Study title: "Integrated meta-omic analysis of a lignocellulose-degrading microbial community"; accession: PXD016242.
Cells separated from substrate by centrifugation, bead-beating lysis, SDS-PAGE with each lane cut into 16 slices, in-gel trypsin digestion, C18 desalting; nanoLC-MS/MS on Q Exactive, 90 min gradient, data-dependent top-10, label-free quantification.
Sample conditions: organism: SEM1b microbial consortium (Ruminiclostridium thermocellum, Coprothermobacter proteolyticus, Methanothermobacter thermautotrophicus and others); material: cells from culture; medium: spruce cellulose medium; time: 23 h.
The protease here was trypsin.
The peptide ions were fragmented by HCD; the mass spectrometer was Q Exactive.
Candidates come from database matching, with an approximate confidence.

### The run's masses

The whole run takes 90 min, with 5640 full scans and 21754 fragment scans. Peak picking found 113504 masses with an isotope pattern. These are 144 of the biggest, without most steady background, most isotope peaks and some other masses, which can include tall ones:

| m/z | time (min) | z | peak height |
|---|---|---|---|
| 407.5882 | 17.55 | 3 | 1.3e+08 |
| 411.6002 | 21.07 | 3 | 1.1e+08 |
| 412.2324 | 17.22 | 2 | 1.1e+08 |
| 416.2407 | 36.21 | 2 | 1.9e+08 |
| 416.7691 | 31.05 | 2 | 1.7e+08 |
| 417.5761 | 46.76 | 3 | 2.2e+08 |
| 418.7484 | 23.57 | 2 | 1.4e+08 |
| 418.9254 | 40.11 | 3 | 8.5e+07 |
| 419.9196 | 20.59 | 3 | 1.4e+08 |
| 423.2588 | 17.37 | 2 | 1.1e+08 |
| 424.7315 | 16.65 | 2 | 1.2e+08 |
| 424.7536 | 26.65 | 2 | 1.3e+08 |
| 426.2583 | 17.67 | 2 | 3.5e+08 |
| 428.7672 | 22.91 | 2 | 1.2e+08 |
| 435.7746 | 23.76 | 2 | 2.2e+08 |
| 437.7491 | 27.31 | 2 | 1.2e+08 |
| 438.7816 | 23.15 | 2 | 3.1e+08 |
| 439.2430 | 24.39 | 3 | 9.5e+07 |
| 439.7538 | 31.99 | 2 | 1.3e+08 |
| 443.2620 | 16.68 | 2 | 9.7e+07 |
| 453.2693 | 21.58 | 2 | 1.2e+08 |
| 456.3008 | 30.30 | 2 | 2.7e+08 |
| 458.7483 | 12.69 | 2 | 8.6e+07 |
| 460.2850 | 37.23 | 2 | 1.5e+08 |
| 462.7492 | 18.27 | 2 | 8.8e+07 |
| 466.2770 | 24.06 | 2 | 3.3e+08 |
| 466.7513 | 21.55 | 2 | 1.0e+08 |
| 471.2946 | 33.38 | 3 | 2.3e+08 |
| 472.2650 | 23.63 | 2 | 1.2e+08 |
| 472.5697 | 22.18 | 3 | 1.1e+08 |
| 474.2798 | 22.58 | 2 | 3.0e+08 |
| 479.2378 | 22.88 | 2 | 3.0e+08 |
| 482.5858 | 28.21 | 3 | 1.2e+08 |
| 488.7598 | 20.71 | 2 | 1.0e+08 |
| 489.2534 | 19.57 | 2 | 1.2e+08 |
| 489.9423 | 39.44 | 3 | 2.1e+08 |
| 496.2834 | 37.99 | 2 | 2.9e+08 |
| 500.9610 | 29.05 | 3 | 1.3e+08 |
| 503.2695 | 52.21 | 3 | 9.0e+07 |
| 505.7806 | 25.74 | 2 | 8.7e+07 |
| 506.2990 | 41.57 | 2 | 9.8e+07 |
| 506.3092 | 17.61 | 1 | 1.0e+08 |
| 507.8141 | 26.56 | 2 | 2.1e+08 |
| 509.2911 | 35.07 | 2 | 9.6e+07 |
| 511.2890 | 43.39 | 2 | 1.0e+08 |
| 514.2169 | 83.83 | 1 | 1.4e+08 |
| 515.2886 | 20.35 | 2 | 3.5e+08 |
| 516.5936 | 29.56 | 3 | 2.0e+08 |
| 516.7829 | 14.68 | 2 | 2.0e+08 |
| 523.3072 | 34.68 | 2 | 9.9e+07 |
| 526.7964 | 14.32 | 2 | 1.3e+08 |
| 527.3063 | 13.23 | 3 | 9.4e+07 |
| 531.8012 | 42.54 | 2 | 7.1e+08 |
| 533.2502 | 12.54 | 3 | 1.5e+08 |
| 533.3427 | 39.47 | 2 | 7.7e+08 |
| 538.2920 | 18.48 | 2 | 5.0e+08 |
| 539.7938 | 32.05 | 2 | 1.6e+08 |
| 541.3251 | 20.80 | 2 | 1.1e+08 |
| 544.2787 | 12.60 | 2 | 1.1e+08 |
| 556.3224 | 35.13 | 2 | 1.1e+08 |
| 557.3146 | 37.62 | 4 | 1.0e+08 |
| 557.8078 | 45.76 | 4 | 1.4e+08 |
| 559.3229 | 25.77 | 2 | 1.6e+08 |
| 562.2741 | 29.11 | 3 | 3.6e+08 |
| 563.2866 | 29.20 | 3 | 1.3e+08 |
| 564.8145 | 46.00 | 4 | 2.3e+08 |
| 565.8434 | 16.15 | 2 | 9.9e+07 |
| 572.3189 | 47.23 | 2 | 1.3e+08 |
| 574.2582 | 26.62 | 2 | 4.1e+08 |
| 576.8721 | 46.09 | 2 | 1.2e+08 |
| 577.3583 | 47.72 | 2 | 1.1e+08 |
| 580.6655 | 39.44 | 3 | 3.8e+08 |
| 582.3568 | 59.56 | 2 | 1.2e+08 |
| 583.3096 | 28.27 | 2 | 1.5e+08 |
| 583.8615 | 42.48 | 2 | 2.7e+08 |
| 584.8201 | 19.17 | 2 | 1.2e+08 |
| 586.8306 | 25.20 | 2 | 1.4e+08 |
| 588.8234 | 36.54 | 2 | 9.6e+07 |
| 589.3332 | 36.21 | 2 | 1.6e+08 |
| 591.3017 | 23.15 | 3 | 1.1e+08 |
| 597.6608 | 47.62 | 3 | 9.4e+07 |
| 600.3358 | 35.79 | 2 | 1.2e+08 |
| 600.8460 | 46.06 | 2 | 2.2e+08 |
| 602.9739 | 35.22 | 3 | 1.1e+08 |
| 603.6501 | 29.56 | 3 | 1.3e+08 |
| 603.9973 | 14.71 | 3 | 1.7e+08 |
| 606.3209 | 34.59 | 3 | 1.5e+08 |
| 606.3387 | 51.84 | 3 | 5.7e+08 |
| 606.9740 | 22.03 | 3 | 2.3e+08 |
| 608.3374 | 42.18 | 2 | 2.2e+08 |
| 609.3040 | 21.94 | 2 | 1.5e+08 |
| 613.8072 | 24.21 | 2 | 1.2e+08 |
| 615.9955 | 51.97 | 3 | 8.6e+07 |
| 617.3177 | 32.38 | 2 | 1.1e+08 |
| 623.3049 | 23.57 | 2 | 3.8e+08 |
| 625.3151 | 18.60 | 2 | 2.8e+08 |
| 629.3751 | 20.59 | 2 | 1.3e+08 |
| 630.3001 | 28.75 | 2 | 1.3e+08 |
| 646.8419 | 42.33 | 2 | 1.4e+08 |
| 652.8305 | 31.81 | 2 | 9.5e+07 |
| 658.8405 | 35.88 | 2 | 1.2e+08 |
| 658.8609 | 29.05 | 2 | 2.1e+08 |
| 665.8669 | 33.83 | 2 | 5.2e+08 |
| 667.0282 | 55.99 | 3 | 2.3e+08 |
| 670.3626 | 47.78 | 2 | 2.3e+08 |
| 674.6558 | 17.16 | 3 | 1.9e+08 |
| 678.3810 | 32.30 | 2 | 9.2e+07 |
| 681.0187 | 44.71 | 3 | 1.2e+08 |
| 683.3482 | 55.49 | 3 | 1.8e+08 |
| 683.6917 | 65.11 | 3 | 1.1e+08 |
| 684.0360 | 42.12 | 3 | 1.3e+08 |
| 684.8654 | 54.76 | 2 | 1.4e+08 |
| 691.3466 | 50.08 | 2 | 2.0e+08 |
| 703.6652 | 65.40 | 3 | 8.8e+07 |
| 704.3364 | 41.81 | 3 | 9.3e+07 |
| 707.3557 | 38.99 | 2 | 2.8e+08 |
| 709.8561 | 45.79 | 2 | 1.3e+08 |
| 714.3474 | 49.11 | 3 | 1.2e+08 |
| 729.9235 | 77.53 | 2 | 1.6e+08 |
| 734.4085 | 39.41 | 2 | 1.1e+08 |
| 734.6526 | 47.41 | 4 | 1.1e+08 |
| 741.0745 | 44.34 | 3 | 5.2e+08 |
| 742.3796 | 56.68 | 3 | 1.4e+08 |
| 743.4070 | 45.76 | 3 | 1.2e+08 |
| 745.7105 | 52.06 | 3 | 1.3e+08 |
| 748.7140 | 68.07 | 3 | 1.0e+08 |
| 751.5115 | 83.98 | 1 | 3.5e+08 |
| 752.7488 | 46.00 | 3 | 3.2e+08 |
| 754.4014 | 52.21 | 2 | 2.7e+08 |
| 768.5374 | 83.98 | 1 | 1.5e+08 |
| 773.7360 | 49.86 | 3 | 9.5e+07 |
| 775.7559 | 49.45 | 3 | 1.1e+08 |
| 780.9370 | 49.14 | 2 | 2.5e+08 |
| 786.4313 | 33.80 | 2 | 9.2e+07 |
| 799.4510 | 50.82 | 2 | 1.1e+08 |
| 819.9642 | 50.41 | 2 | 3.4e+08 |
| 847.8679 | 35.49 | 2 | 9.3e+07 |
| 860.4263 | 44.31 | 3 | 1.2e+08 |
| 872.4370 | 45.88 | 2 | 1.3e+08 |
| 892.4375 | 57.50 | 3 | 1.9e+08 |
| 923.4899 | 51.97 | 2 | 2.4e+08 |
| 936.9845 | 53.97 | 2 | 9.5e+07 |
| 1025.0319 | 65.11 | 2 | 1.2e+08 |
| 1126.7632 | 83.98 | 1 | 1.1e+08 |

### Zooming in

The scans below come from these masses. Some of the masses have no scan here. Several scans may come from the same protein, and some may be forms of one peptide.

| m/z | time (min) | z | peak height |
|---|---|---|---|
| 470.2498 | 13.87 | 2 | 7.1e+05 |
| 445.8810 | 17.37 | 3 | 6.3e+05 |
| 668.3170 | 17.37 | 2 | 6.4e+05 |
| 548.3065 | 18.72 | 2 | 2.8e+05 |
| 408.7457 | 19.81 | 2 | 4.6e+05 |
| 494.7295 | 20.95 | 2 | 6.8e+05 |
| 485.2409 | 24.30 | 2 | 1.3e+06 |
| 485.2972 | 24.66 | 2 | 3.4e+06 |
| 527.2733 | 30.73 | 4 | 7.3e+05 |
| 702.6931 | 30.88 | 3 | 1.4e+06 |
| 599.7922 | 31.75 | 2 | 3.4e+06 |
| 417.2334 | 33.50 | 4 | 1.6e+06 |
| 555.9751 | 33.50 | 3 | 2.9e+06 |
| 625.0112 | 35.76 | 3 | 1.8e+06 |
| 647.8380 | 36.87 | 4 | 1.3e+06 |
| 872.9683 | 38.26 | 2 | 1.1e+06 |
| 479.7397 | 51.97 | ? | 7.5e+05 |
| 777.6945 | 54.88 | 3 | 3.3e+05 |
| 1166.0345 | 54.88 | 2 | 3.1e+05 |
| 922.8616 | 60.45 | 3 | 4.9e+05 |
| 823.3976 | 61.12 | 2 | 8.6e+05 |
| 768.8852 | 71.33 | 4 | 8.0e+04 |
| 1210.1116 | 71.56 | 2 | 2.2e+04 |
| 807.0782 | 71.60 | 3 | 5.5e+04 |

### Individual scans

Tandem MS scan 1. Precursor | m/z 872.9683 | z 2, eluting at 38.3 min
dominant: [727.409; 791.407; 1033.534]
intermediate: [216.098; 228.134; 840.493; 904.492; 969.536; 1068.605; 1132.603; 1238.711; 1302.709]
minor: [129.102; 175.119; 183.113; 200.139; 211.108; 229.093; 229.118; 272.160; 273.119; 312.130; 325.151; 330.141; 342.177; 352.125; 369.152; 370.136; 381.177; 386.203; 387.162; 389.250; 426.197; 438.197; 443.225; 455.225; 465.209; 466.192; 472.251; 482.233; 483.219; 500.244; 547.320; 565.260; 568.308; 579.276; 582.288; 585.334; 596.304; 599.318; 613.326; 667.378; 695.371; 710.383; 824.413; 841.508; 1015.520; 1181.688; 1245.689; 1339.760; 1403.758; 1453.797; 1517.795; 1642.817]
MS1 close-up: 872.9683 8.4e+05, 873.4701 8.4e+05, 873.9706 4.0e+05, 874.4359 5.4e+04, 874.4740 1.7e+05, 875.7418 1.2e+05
Ions assigned:
- y1, 175.119
- a2, 200.139
- b2-NH3, 211.108
- internal NT, 216.098
- b2, 228.134
- internal NN, 229.093
- internal VE, 229.118
- internal TGL, 272.160
- internal NTG, 273.119
- internal NNT-H2O, 312.130
- b3-NH3, 325.151
- internal NNT, 330.141
- b3, 342.177
- internal NTGL, 386.203
- internal NNTG, 387.162
- y3, 389.250
- b4-NH3, 426.197
- b4, 443.225
- a5, 472.251
- b5-H2O, 482.233
- b5-NH3, 483.219
- b5, 500.244
- y5, 547.320
- a6, 585.334
- b6-NH3, 596.304
- b6, 613.326
- b7-NH3, 695.371
- y7-CH4SO, 727.409
- y7, 791.407
- b8-NH3, 824.413
- y8-CH4SO, 840.493
- y8, 904.492
- y9-CH4SO, 969.536
- y9-H2O, 1015.520
- y9, 1033.534
- y10-CH4SO, 1068.605
- y10, 1132.603
- y11-CH4SO, 1181.688
- y12-CH4SO, 1238.711
- y11, 1245.689
- y12, 1302.709
- y13-CH4SO, 1339.760
- y13, 1403.758
- y14-CH4SO, 1453.797
- y14, 1517.795
Best hit: INNTGLVEIPM[Oxidation]GTTLR
Estimated probability: 0.75
Competing matches: INNTGLVEIPM[Oxidation]GTTIR - 0.20
Leucine and isoleucine cannot be told apart here.
Protein: NADH dehydrogenase (Quinone) (Cthe_0341, A3DCA0, Acetivibrio thermocellus)

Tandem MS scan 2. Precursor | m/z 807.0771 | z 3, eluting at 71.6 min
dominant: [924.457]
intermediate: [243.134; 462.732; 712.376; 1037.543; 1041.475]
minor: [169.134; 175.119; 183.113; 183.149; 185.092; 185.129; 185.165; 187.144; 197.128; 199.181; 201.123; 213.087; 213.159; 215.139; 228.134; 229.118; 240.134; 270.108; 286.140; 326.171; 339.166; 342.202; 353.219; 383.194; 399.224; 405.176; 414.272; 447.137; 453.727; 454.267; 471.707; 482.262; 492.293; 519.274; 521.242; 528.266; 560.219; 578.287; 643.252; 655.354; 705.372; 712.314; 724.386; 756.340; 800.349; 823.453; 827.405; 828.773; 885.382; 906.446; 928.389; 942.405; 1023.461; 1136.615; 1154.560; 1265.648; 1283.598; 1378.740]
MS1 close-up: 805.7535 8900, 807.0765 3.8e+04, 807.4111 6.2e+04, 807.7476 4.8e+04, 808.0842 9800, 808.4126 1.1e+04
Ions assigned:
- internal PV-CO, 169.134
- y1, 175.119
- internal DP-CO, 185.092
- internal VL-CO, 185.165
- internal PV, 197.128
- internal VE-CO, 201.123
- internal DP, 213.087
- internal VL, 213.159
- a2, 215.139
- internal VE, 229.118
- b2, 243.134
- internal PDG, 270.108
- internal VEG, 286.140
- internal PVE, 326.171
- internal VLE, 342.202
- internal PVEG, 383.194
- internal EGVL, 399.224
- internal ESDD, 447.137
- y8-H2O(2+), 453.727
- y8(2+), 462.732
- internal PVEGV, 482.262
- y4, 492.293
- y9(2+), 519.274
- b5, 560.219
- y5, 655.354
- y6, 712.376
- b7, 756.340
- y7, 827.405
- b8, 885.382
- y8-H2O, 906.446
- y8, 924.457
- b9, 942.405
- b10-H2O, 1023.461
- y9, 1037.543
- b10, 1041.475
- y10, 1136.615
- b11, 1154.560
- y11, 1265.648
- b12, 1283.598
- y12, 1378.740
Best hit: IESDDPVEGVLEVLPDGYGFLR
Estimated probability: 0.99
Competing matches: -
Protein: Transcription termination factor Rho (rho, A3DHE7, Acetivibrio thermocellus)

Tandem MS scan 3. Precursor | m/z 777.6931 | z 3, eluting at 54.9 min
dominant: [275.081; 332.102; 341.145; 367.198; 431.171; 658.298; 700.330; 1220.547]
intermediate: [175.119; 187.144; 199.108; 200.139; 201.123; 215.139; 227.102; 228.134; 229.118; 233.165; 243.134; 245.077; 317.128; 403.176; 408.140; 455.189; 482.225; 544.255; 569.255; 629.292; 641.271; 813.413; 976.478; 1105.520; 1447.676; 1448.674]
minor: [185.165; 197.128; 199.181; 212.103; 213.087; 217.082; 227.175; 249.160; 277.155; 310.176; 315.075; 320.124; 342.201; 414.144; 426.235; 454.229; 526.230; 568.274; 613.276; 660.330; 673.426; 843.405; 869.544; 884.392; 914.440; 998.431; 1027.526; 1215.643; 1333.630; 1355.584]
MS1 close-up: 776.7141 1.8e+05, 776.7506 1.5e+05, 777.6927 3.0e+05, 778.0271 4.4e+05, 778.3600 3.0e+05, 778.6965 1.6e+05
Ions assigned:
- internal PE-CO, 199.108
- internal IN-CO, 200.139
- internal ID-CO, 201.123
- internal NP, 212.103
- internal DE-CO, 217.082
- internal PE, 227.102
- internal IN, 228.134
- internal ID, 229.118
- internal DE, 245.077
- internal YI-CO, 249.160
- b2, 275.081
- internal YI, 277.155
- y2, 310.176
- b3-NH3, 315.075
- internal C[Carbamidomethyl]GV, 317.128
- internal FDG, 320.124
- b3, 332.102
- internal NPE, 341.145
- y3, 367.198
- a4, 403.176
- internal DEY, 408.140
- b4-NH3, 414.144
- b4, 431.171
- internal INPE, 454.229
- internal NPEN, 455.189
- y4, 482.225
- b5, 544.255
- internal PENID, 569.255
- y5, 629.292
- b6-NH3, 641.271
- b6, 658.298
- y6, 700.330
- y7, 813.413
- b8, 884.392
- y8, 976.478
- b9, 998.431
- y9, 1105.520
- y10, 1220.547
- y11, 1333.630
- b12, 1355.584
- y12, 1447.676
- y12 M+1, 1448.674
Best hit: NC[Carbamidomethyl]GVINPENIDEYIAFDGYK
Estimated probability: 0.99
Competing matches: -
Protein: NADH dehydrogenase (Quinone) (Cthe_0341, A3DCA0, Acetivibrio thermocellus)

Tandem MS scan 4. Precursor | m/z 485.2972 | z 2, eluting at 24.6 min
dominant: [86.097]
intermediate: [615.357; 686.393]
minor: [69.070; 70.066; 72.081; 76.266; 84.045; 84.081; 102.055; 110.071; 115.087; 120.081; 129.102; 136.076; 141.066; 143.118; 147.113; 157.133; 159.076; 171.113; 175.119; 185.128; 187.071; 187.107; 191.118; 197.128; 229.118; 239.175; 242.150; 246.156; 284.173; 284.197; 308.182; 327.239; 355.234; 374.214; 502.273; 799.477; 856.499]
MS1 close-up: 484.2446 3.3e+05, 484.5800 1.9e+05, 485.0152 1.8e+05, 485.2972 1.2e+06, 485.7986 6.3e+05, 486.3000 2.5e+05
Ions assigned:
- immonium Q-NH3, 84.045
- immonium L/I, 86.097
- a2, 143.118
- internal IA-CO, 157.133
- b2, 171.113
- y1, 175.119
- internal IA, 185.128
- internal IQ, 242.150
- y2, 246.156
- b3, 284.197
- y5(2+), 308.182
- a4, 327.239
- b4, 355.234
- y3, 374.214
- y4, 502.273
- y5, 615.357
- y6, 686.393
- y7, 799.477
- y8, 856.499
Best hit: LGIAIQQAR
Estimated probability: 0.99
Competing matches: -
Protein: NADH dehydrogenase (Quinone) (Cthe_0341, A3DCA0, Acetivibrio thermocellus)

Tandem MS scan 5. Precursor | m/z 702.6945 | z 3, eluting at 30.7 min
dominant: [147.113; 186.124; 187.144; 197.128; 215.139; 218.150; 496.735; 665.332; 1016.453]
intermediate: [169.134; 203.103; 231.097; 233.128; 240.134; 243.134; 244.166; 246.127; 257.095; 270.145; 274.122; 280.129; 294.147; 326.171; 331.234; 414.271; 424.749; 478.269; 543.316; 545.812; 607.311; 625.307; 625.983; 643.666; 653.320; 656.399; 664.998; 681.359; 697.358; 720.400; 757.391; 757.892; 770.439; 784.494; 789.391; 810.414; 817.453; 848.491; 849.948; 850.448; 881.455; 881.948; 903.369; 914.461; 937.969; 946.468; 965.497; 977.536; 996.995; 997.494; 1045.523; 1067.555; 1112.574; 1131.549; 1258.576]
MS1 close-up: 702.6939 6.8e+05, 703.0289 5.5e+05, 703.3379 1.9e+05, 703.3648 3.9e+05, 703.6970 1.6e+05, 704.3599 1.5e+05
Ions assigned:
- y1, 147.113
- internal GK, 186.124
- a2, 187.144
- b2-H2O, 197.128
- internal TE-CO, 203.103
- b2, 215.139
- y2, 218.150
- internal TE, 231.097
- internal IE, 243.134
- b3-H2O, 326.171
- y3, 331.234
- y4-CH4SO, 414.271
- y7(2+), 424.749
- y4, 478.269
- y5-CH4SO, 543.316
- y9(2+), 545.812
- y5, 607.311
- y6-CH4SO, 656.399
- y18(3+), 664.998
- y18(3+) M+1, 665.332
- prec-CH4SO(3+), 681.359
- b7-H2O, 697.358
- y6, 720.400
- y14-CH4SO(2+), 757.391
- y14-CH4SO(2+) M+1, 757.892
- y7-CH4SO, 784.494
- y14(2+), 789.391
- y7, 848.491
- y16-CH4SO(2+), 849.948
- y16-CH4SO(2+) M+1, 850.448
- y16(2+), 881.948
- y17(2+), 946.468
- y8, 977.536
- y18(2+), 996.995
- y18(2+) M+1, 997.494
- b10, 1016.453
- b12, 1258.576
Best hit: ITEGKGEEGDIEKLEM[Oxidation]LAK
Estimated probability: 0.99
Competing matches: -
Protein: NADH dehydrogenase (Quinone) (Cthe_0341, A3DCA0, Acetivibrio thermocellus)

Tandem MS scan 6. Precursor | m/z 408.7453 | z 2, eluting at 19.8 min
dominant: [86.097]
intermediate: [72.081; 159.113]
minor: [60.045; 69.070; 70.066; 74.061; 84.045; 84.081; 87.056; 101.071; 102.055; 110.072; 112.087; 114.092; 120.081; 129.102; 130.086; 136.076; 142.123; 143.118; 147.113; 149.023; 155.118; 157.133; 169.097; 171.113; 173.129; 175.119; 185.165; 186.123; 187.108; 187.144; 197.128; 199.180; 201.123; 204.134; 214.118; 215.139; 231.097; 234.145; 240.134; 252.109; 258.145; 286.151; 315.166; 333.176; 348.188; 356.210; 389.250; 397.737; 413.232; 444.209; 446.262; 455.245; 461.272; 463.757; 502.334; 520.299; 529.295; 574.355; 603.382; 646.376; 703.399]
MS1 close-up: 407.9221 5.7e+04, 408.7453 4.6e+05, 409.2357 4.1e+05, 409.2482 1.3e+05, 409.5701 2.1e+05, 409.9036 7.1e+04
Ions assigned:
- immonium S, 60.045
- immonium E-H2O, 84.045
- immonium K-NH3, 84.081
- immonium L/I, 86.097
- immonium E, 102.055
- y1-H2O, 129.102
- y1-NH3, 130.086
- a2, 143.118
- y1, 147.113
- b2, 171.113
- internal SI-CO, 173.129
- y2-H2O, 186.123
- y2-NH3, 187.108
- internal SI, 201.123
- y2, 204.134
- b3-H2O, 240.134
- b3, 258.145
- y4, 446.262
- y6, 646.376
- y7, 703.399
Best hit: IGSIEIGK
Estimated probability: 0.98
Competing matches: -
Protein: Imidazolonepropionase (SAMN05660923_00012, A0A1H2Q017, Tepidimicrobium xylanilyticum)

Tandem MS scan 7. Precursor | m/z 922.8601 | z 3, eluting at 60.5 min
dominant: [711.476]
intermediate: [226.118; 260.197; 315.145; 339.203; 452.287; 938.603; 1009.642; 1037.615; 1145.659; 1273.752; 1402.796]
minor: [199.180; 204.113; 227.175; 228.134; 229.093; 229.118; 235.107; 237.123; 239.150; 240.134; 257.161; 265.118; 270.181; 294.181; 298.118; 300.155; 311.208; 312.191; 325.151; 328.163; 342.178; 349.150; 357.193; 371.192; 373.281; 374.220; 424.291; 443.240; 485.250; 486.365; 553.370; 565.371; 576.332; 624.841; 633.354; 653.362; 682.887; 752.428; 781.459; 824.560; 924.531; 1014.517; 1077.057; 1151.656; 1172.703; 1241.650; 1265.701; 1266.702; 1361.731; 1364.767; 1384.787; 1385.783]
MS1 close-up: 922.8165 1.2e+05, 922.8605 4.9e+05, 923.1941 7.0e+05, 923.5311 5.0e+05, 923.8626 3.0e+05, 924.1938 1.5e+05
Ions assigned:
- internal LL-CO, 199.180
- internal PQ, 226.118
- internal LL, 227.175
- internal LN, 228.134
- internal NN, 229.093
- internal VE, 229.118
- internal YA, 235.107
- internal TY-CO, 237.123
- internal QK, 257.161
- y2, 260.197
- internal TY, 265.118
- internal PTL-H2O, 294.181
- internal PTL, 312.191
- internal WQ, 315.145
- internal NNV, 328.163
- internal IPQ, 339.203
- internal LNN, 342.178
- internal YAN, 349.150
- b3, 357.193
- y3, 373.281
- internal WQK, 443.240
- internal IPQI, 452.287
- b4, 485.250
- y4, 486.365
- internal PQIIL, 565.371
- b10(2+), 576.332
- b11-NH3(2+), 624.841
- b11(2+), 633.354
- internal PTLLNN, 653.362
- b12(2+), 682.887
- y6, 711.476
- y7, 824.560
- b8, 924.531
- y8, 938.603
- y9, 1009.642
- b9, 1037.615
- b10, 1151.656
- y10, 1172.703
- b11, 1265.701
- b11 M+1, 1266.702
- y11, 1273.752
- b12, 1364.767
- y12-H2O, 1384.787
- y12-H2O M+1, 1385.783
- y12, 1402.796
Best hit: GLWQKPTLLNNVETYANIPQIILK
Estimated probability: 0.99
Competing matches: -
Protein: NADH dehydrogenase (Quinone) (Cthe_0341, A3DCA0, Acetivibrio thermocellus)

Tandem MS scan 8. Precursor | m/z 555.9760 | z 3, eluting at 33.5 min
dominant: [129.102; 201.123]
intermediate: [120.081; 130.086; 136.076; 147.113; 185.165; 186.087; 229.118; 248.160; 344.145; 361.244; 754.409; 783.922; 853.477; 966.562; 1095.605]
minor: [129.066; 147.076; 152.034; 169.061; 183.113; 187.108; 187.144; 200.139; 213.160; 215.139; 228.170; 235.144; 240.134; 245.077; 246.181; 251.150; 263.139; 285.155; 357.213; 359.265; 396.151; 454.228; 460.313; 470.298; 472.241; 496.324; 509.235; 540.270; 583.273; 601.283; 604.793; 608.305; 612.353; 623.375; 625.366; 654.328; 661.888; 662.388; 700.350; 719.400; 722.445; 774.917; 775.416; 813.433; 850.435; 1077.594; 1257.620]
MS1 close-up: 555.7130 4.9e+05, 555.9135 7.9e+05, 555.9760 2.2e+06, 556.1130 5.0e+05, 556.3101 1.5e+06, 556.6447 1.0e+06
Ions assigned:
- y1-H2O, 129.102
- y1-NH3, 130.086
- y1, 147.113
- internal IV-CO, 185.165
- a2, 201.123
- internal IV, 213.160
- y2-H2O, 228.170
- b2, 229.118
- internal ED, 245.077
- y2, 246.181
- internal HL, 251.150
- b3, 344.145
- internal VKE, 357.213
- y3, 359.265
- internal EEH, 396.151
- internal VKEI, 470.298
- internal EDVK, 472.241
- y4, 496.324
- internal EEHL, 509.235
- y10(2+), 612.353
- y5, 625.366
- b11(2+), 654.328
- y11(2+), 661.888
- y11(2+) M+1, 662.388
- b6, 700.350
- y12(2+), 719.400
- y6, 754.409
- y13-H2O(2+), 774.917
- y13-NH3(2+), 775.416
- y13(2+), 783.922
- b7, 813.433
- y7, 853.477
- y8, 966.562
- y9-H2O, 1077.594
- y9, 1095.605
Best hit: VEDVKEIVEEHLVK
Estimated probability: 0.99
Competing matches: -
Protein: NADH dehydrogenase (Quinone) (Cthe_0341, A3DCA0, Acetivibrio thermocellus)
Probable second peptide in the scan: GQVLAKPGSIKPHTYFEAQVYVLTK, charge 5, m/z 555.71; its peaks: b2 186.087, y2 248.160, b3 285.155, y3 361.244, y4 460.313, y5 623.375, y6 722.445

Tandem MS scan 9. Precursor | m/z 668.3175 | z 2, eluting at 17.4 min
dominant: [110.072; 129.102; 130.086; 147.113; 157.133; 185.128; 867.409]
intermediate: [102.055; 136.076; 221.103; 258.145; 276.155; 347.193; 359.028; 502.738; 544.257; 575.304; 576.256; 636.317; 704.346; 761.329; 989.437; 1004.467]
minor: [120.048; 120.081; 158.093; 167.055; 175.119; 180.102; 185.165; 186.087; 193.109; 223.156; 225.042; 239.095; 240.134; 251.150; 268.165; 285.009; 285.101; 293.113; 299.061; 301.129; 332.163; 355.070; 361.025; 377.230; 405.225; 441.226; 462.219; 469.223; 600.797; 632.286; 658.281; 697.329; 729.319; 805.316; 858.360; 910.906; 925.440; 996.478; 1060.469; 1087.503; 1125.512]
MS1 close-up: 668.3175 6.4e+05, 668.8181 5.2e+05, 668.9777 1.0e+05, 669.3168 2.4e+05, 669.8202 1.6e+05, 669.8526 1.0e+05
Ions assigned:
- immonium E, 102.055
- immonium H, 110.072
- y1-H2O, 129.102
- y1-NH3, 130.086
- immonium Y, 136.076
- y1, 147.113
- a2, 157.133
- b2, 185.128
- y2-H2O, 258.145
- b3-CH4SO, 268.165
- y2, 276.155
- internal M[Oxidation]H, 285.101
- internal YE, 293.113
- internal HY, 301.129
- b3, 332.163
- y3, 347.193
- b4-CH4SO, 405.225
- a4, 441.226
- y4, 462.219
- b4, 469.223
- y8(2+), 502.738
- y9-CH4SO(2+), 544.257
- y5, 575.304
- y9(2+), 576.256
- b5, 632.286
- prec-CH4SO(2+), 636.317
- b6-CH4SO, 697.329
- y6, 704.346
- b6, 761.329
- y7, 867.409
- b8-CH4SO, 925.440
- b8, 989.437
- b9-CH4SO, 996.478
- y8, 1004.467
- b9, 1060.469
- y9-CH4SO, 1087.503
Best hit: ALM[Oxidation]HYEIDAEK
Estimated probability: 0.99
Competing matches: -
Protein: NADH dehydrogenase (Quinone) (Cthe_0341, A3DCA0, Acetivibrio thermocellus)

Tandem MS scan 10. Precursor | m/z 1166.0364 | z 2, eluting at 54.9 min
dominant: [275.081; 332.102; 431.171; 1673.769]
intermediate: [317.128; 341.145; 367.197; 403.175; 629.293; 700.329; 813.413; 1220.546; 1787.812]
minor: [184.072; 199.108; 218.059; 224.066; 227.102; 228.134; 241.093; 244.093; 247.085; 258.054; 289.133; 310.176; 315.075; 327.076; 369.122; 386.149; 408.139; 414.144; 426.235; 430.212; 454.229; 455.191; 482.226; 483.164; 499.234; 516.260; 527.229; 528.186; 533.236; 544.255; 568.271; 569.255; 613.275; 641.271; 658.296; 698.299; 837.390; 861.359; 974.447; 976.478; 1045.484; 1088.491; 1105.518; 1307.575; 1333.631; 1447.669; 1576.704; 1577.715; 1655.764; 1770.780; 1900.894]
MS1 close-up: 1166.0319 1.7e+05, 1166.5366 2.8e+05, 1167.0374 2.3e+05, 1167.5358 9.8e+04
Same neutral mass as scan 3, in a different charge state and at about the same time. Recurring here: scan 3's y5, y6, y7, y8, y9, y10, y11 and y12.
Ions assigned:
- internal PE-CO, 199.108
- internal C[Carbamidomethyl]G, 218.059
- internal PE, 227.102
- internal IN, 228.134
- internal EN, 244.093
- a2, 247.085
- b2-NH3, 258.054
- b2, 275.081
- y2, 310.176
- b3-NH3, 315.075
- internal C[Carbamidomethyl]GV, 317.128
- b3, 332.102
- internal NPE, 341.145
- y3, 367.197
- a4, 403.175
- internal DEY, 408.139
- b4-NH3, 414.144
- internal C[Carbamidomethyl]GVI, 430.212
- b4, 431.171
- internal INPE, 454.229
- internal NPEN, 455.191
- y4, 482.226
- a5, 516.260
- b5-NH3, 527.229
- b5, 544.255
- internal PENID, 569.255
- y5, 629.293
- b6-NH3, 641.271
- b6, 658.296
- internal PENIDE, 698.299
- y6, 700.329
- y7, 813.413
- y14(2+), 837.390
- y8, 976.478
- y9-NH3, 1088.491
- y9, 1105.518
- y10, 1220.546
- y11, 1333.631
- y12, 1447.669
- y13, 1576.704
- y13 M+1, 1577.715
- y14-H2O, 1655.764
- y14, 1673.769
- y15-NH3, 1770.780
- y15, 1787.812
- y16, 1900.894
Best hit: NC[Carbamidomethyl]GVINPENIDEYIAFDGYK
Estimated probability: 0.99
Competing matches: -
Protein: NADH dehydrogenase (Quinone) (Cthe_0341, A3DCA0, Acetivibrio thermocellus)

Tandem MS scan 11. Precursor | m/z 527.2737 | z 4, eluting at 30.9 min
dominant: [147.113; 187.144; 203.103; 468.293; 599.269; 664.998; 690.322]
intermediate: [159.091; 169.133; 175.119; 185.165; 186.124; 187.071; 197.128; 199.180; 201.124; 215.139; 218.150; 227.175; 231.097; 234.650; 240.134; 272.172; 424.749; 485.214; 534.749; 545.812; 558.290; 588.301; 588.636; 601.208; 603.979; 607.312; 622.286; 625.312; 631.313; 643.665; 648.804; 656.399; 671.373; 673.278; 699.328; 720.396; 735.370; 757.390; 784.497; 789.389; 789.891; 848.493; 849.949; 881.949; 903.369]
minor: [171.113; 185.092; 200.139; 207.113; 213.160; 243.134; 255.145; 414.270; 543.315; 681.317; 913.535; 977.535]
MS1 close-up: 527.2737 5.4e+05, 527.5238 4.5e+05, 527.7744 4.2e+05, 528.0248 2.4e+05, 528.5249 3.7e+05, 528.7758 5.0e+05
The same neutral mass as scan 5, at another charge and at about the same time. The peaks in common include scan 5's y6, y7, y7(2+), y8, y9(2+), y14(2+), y16(2+) and y18(3+).
Ions assigned:
- y1, 147.113
- a2, 187.144
- b2-H2O, 197.128
- y2-H2O, 200.139
- y2-NH3, 201.124
- b2, 215.139
- y2, 218.150
- y4-CH4SO, 414.270
- y7(2+), 424.749
- y5-CH4SO, 543.315
- y9(2+), 545.812
- y16(3+), 588.301
- y16(3+) M+1, 588.636
- y5, 607.312
- y17(3+), 631.313
- y6-CH4SO, 656.399
- y18(3+), 664.998
- y6, 720.396
- y14-CH4SO(2+), 757.390
- y7-CH4SO, 784.497
- y14(2+), 789.389
- y14(2+) M+1, 789.891
- y7, 848.493
- y16-CH4SO(2+), 849.949
- y16(2+), 881.949
- y8-CH4SO, 913.535
- y8, 977.535
Best hit: ITEGKGEEGDIEKLEM[Oxidation]LAK
Estimated probability: 0.99
Competing matches: -
Protein: NADH dehydrogenase (Quinone) (Cthe_0341, A3DCA0, Acetivibrio thermocellus)

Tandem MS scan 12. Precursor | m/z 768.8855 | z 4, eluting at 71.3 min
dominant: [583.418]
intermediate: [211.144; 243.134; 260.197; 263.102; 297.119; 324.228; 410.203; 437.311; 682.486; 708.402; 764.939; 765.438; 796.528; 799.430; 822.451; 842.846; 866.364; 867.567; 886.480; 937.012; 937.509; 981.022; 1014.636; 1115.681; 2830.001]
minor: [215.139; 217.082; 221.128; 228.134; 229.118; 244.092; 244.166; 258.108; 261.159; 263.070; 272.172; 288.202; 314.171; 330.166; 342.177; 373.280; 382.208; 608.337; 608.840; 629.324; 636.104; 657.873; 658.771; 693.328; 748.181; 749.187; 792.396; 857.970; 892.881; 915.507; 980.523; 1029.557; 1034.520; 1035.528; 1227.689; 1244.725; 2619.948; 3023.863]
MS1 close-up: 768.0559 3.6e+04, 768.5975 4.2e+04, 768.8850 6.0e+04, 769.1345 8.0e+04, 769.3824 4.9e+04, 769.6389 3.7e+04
Ions assigned: -
Best hit: unknown

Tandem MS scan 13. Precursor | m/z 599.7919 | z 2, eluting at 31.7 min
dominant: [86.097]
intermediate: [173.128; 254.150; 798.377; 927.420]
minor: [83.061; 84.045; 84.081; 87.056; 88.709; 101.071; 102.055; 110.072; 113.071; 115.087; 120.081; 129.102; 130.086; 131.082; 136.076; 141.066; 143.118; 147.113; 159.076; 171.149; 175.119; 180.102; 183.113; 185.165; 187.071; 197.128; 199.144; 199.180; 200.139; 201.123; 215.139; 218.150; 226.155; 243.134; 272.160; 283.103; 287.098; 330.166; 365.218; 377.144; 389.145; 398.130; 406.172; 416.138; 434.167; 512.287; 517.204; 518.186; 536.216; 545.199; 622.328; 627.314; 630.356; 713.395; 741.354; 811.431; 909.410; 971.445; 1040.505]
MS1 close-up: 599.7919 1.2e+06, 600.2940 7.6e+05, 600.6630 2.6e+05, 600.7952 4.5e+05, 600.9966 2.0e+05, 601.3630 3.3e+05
Ions assigned:
- immonium E-H2O, 84.045
- immonium K-NH3, 84.081
- immonium L/I, 86.097
- immonium N, 87.056
- immonium E, 102.055
- immonium F, 120.081
- y1-H2O, 129.102
- y1-NH3, 130.086
- a2, 131.082
- b2-H2O, 141.066
- y1, 147.113
- b2, 159.076
- internal EG, 187.071
- y2-H2O, 200.139
- y2-NH3, 201.123
- internal LE-CO, 215.139
- y2, 218.150
- internal LE, 243.134
- b3-H2O, 254.150
- b3, 272.160
- internal GND, 287.098
- internal SLE, 330.166
- y3, 365.218
- internal NDF, 377.144
- internal EGND, 416.138
- internal GNDF, 434.167
- y4, 512.287
- y5, 627.314
- y6, 741.354
- y7, 798.377
- y8-H2O, 909.410
- y8, 927.420
- y9, 1040.505
Best hit: ASLEGNDFFAK
Estimated probability: 0.99
Competing matches: -
Protein: NADH dehydrogenase (Quinone) (Cthe_0341, A3DCA0, Acetivibrio thermocellus)

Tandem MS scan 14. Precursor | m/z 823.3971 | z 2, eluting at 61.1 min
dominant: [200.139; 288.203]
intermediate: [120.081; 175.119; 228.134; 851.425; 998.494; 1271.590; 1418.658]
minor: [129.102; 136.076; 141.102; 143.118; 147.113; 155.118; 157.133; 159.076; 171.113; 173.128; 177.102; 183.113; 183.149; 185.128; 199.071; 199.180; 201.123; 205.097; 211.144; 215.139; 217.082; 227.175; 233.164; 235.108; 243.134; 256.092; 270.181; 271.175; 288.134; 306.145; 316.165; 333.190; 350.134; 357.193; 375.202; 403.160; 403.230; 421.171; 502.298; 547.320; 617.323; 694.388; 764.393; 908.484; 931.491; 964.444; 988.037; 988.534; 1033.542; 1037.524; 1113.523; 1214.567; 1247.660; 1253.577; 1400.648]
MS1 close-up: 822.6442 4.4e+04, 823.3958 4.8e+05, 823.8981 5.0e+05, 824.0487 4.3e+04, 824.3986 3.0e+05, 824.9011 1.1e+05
Ions assigned:
- immonium F, 120.081
- internal GT, 159.076
- y1, 175.119
- internal FG-CO, 177.102
- internal TD-H2O, 199.071
- a2, 200.139
- internal FG, 205.097
- internal TD, 217.082
- b2, 228.134
- internal FS, 235.108
- y2-NH3, 271.175
- internal FGT-H2O, 288.134
- y2, 288.203
- internal FGT, 306.145
- internal DFS, 350.134
- b3-H2O, 357.193
- b3, 375.202
- y3, 403.230
- internal FGTD, 421.171
- y4, 502.298
- y5, 617.323
- y6, 764.393
- y7, 851.425
- y8, 998.494
- y9, 1113.523
- y10, 1214.567
- y11-H2O, 1253.577
- y11, 1271.590
- y12-H2O, 1400.648
- y12, 1418.658
Best hit: NIFGTDFSFDVDIR
Estimated probability: 0.99
Competing matches: -
Protein: NADH dehydrogenase (Quinone) (Cthe_0341, A3DCA0, Acetivibrio thermocellus)

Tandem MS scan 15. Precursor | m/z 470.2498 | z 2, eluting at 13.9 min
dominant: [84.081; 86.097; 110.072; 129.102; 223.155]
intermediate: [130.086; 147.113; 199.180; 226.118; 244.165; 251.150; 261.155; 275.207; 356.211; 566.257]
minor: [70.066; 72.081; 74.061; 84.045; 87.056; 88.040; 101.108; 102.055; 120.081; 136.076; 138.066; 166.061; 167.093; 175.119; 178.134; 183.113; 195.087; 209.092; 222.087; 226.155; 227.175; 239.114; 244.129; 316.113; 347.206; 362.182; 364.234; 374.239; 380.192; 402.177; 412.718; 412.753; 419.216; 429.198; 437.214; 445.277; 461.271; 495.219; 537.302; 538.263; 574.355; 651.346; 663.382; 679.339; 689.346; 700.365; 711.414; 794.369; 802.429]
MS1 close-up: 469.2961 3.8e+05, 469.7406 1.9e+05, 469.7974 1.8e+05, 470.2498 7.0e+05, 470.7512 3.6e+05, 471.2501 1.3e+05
Ions assigned:
- immonium E-H2O, 84.045
- immonium K-NH3, 84.081
- immonium L/I, 86.097
- immonium N, 87.056
- immonium D, 88.040
- immonium K, 101.108
- immonium E, 102.055
- immonium H, 110.072
- y1-H2O, 129.102
- y1-NH3, 130.086
- y1, 147.113
- a2, 239.114
- y2-NH3, 244.129
- y2, 261.155
- b3-H2O, 362.182
- y3, 374.239
- b3, 380.192
- internal EIDA, 429.198
- y4, 445.277
- b4, 495.219
- a5, 538.263
- b5, 566.257
- a6, 651.346
- b6, 679.339
- y7, 802.429
Best hit: HEIDAINK
Estimated probability: 0.40
Competing matches: EHIDAINK - 0.35
The order of two neighbouring residues is in doubt.
Probable second peptide in the scan: LLHIADKK, charge 2, m/z 469.30; its peaks: b2 227.175, y2 275.207, b3 364.234, y4 461.271, y5 574.355, b6 663.382, y6 711.414

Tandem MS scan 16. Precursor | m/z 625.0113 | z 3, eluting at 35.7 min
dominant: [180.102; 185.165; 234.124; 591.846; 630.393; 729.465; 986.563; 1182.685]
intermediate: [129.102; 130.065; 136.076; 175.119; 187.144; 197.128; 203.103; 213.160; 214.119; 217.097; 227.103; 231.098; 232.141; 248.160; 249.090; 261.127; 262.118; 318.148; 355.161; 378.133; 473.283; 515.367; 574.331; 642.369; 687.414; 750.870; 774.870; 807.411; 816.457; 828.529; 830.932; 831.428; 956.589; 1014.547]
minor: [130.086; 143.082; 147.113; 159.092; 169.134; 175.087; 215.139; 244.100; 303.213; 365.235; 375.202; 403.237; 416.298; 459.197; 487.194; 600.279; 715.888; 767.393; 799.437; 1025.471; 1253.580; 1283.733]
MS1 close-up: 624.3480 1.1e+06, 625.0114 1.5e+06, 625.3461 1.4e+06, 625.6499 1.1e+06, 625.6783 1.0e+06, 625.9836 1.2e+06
Ions assigned:
- y1, 175.119
- a2, 185.165
- b2, 213.160
- y2, 303.213
- internal PEQ, 355.161
- y6(2+), 365.235
- internal TEM[Oxidation], 378.133
- y3, 416.298
- y4, 515.367
- y10(2+), 591.846
- y5, 630.393
- y11(2+), 642.369
- y12(2+), 715.888
- y6, 729.465
- y7, 828.529
- y14(2+), 830.932
- y14(2+) M+1, 831.428
- y8, 956.589
- y10, 1182.685
- y11, 1283.733
Best hit: VLTEM[Oxidation]TPEQVVDVIKR
Estimated probability: 0.99
Competing matches: -
Protein: NADH dehydrogenase (Quinone) (Cthe_0341, A3DCA0, Acetivibrio thermocellus)

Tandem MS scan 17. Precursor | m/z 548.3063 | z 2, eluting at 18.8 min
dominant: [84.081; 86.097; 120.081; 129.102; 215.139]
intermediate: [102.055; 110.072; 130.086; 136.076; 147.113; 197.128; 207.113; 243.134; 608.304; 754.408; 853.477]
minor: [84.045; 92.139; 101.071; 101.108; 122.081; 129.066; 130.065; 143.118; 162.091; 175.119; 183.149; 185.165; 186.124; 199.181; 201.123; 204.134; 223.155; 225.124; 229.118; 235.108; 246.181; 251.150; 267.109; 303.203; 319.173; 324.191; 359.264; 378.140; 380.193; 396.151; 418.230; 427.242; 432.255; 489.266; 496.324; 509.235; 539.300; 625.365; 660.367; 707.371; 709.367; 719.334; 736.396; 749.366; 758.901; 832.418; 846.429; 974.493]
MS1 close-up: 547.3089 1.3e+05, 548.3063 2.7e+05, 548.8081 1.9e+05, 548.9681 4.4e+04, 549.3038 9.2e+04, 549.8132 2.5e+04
Against scan 8, this peptide measures about 570.31 Da lighter. The peaks in common include scan 8's y1, y2, y3, y4, y5, y6 and y7.
Ions assigned:
- immonium E-H2O, 84.045
- immonium K-NH3, 84.081
- immonium L/I, 86.097
- immonium K, 101.108
- a1, 102.055
- immonium H, 110.072
- y1-H2O, 129.102
- y1-NH3, 130.086
- y1, 147.113
- internal VE-CO, 201.123
- a2, 215.139
- internal HL-CO, 223.155
- b2-H2O, 225.124
- internal VE, 229.118
- b2, 243.134
- y2, 246.181
- internal HL, 251.150
- internal EH, 267.109
- b3-H2O, 324.191
- y3, 359.264
- internal EEH-H2O, 378.140
- internal EHL, 380.193
- internal EEH, 396.151
- y7(2+), 427.242
- y4, 496.324
- internal EEHL, 509.235
- prec-H2O(2+), 539.300
- y5, 625.365
- b6-H2O, 719.334
- y6-H2O, 736.396
- y6, 754.408
- b7-H2O, 832.418
- y7, 853.477
Best hit: EIVEEHLVK
Estimated probability: 0.99
Competing matches: -
Protein: NADH dehydrogenase (Quinone) (Cthe_0341, A3DCA0, Acetivibrio thermocellus)

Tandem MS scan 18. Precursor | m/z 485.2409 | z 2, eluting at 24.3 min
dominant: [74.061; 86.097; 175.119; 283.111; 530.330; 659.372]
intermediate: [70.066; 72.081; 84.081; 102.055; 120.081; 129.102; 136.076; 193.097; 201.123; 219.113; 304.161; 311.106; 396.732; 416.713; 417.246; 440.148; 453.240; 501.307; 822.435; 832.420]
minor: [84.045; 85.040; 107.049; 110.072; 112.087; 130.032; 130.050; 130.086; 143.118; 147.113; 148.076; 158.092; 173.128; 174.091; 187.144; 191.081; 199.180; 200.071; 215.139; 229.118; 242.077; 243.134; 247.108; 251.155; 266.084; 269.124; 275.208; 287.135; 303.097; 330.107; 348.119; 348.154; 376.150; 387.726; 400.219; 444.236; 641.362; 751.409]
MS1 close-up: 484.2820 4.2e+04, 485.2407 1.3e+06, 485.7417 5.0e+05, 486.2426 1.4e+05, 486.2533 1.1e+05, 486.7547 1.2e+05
Ions assigned:
- immonium E-H2O, 84.045
- immonium L/I, 86.097
- immonium E, 102.055
- immonium R-NH3, 112.087
- immonium Y, 136.076
- y1-NH3, 158.092
- y1, 175.119
- internal EI-CO, 215.139
- internal EI, 243.134
- b2-CH4SO, 247.108
- a2, 283.111
- y2-NH3, 287.135
- y2, 304.161
- b2, 311.106
- b3-CH4SO, 376.150
- y3-NH3, 400.219
- y3, 417.246
- b3, 440.148
- prec-CH4SO(2+), 453.240
- y4, 530.330
- y5-H2O, 641.362
- y5, 659.372
- y6, 822.435
Best hit: M[Oxidation]YEILER
Estimated probability: 0.99
Competing matches: -
Protein: NADH dehydrogenase (Quinone) (Cthe_0341, A3DCA0, Acetivibrio thermocellus)

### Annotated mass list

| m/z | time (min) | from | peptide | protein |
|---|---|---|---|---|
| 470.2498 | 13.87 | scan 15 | HEIDAINK (only a guess) | - |
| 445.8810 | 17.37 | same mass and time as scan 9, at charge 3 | ALM[Oxidation]HYEIDAEK | NADH dehydrogenase (Quinone) (A3DCA0) |
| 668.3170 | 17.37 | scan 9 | ALM[Oxidation]HYEIDAEK | NADH dehydrogenase (Quinone) (A3DCA0) |
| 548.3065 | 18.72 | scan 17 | EIVEEHLVK | NADH dehydrogenase (Quinone) (A3DCA0) |
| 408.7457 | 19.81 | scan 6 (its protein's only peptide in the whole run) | IGSIEIGK | Imidazolonepropionase (A0A1H2Q017) (rests on one peptide) |
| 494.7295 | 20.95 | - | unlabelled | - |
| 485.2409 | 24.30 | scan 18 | M[Oxidation]YEILER | NADH dehydrogenase (Quinone) (A3DCA0) |
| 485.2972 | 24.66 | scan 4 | LGIAIQQAR | NADH dehydrogenase (Quinone) (A3DCA0) |
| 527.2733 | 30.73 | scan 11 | ITEGKGEEGDIEKLEM[Oxidation]LAK | NADH dehydrogenase (Quinone) (A3DCA0) |
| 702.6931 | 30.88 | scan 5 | ITEGKGEEGDIEKLEM[Oxidation]LAK | NADH dehydrogenase (Quinone) (A3DCA0) |
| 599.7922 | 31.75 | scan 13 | ASLEGNDFFAK | NADH dehydrogenase (Quinone) (A3DCA0) |
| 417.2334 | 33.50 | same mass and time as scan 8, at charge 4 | VEDVKEIVEEHLVK | NADH dehydrogenase (Quinone) (A3DCA0) |
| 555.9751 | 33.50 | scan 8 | VEDVKEIVEEHLVK | NADH dehydrogenase (Quinone) (A3DCA0) |
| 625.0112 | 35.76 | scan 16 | VLTEM[Oxidation]TPEQVVDVIKR | NADH dehydrogenase (Quinone) (A3DCA0) |
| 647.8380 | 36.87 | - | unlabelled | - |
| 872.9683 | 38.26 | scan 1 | INNTGLVEIPM[Oxidation]GTTLR (I or L uncertain) | NADH dehydrogenase (Quinone) (A3DCA0) |
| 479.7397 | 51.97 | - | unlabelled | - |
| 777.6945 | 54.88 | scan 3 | NC[Carbamidomethyl]GVINPENIDEYIAFDGYK | NADH dehydrogenase (Quinone) (A3DCA0) |
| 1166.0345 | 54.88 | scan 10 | NC[Carbamidomethyl]GVINPENIDEYIAFDGYK | NADH dehydrogenase (Quinone) (A3DCA0) |
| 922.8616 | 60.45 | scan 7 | GLWQKPTLLNNVETYANIPQIILK | NADH dehydrogenase (Quinone) (A3DCA0) |
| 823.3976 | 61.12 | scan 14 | NIFGTDFSFDVDIR | NADH dehydrogenase (Quinone) (A3DCA0) |
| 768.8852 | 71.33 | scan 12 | unlabelled | - |
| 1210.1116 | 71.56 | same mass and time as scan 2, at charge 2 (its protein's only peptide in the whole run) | IESDDPVEGVLEVLPDGYGFLR | rho (rests on one peptide) |
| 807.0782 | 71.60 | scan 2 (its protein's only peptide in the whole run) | IESDDPVEGVLEVLPDGYGFLR | rho (rests on one peptide) |

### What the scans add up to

- Scans 1, 3, 4, 5, 7, 8, 9, 10, 11, 13, 14, 16, 17 and 18: 12 peptides of NADH dehydrogenase (Quinone) (Cthe_0341, A3DCA0, Acetivibrio thermocellus). These scans cover residues 72-85, 103-113, 121-140, 145-160, 246-254, 262-275, 311-334, 359-374, 467-492 and 537-547 of its 597 residues.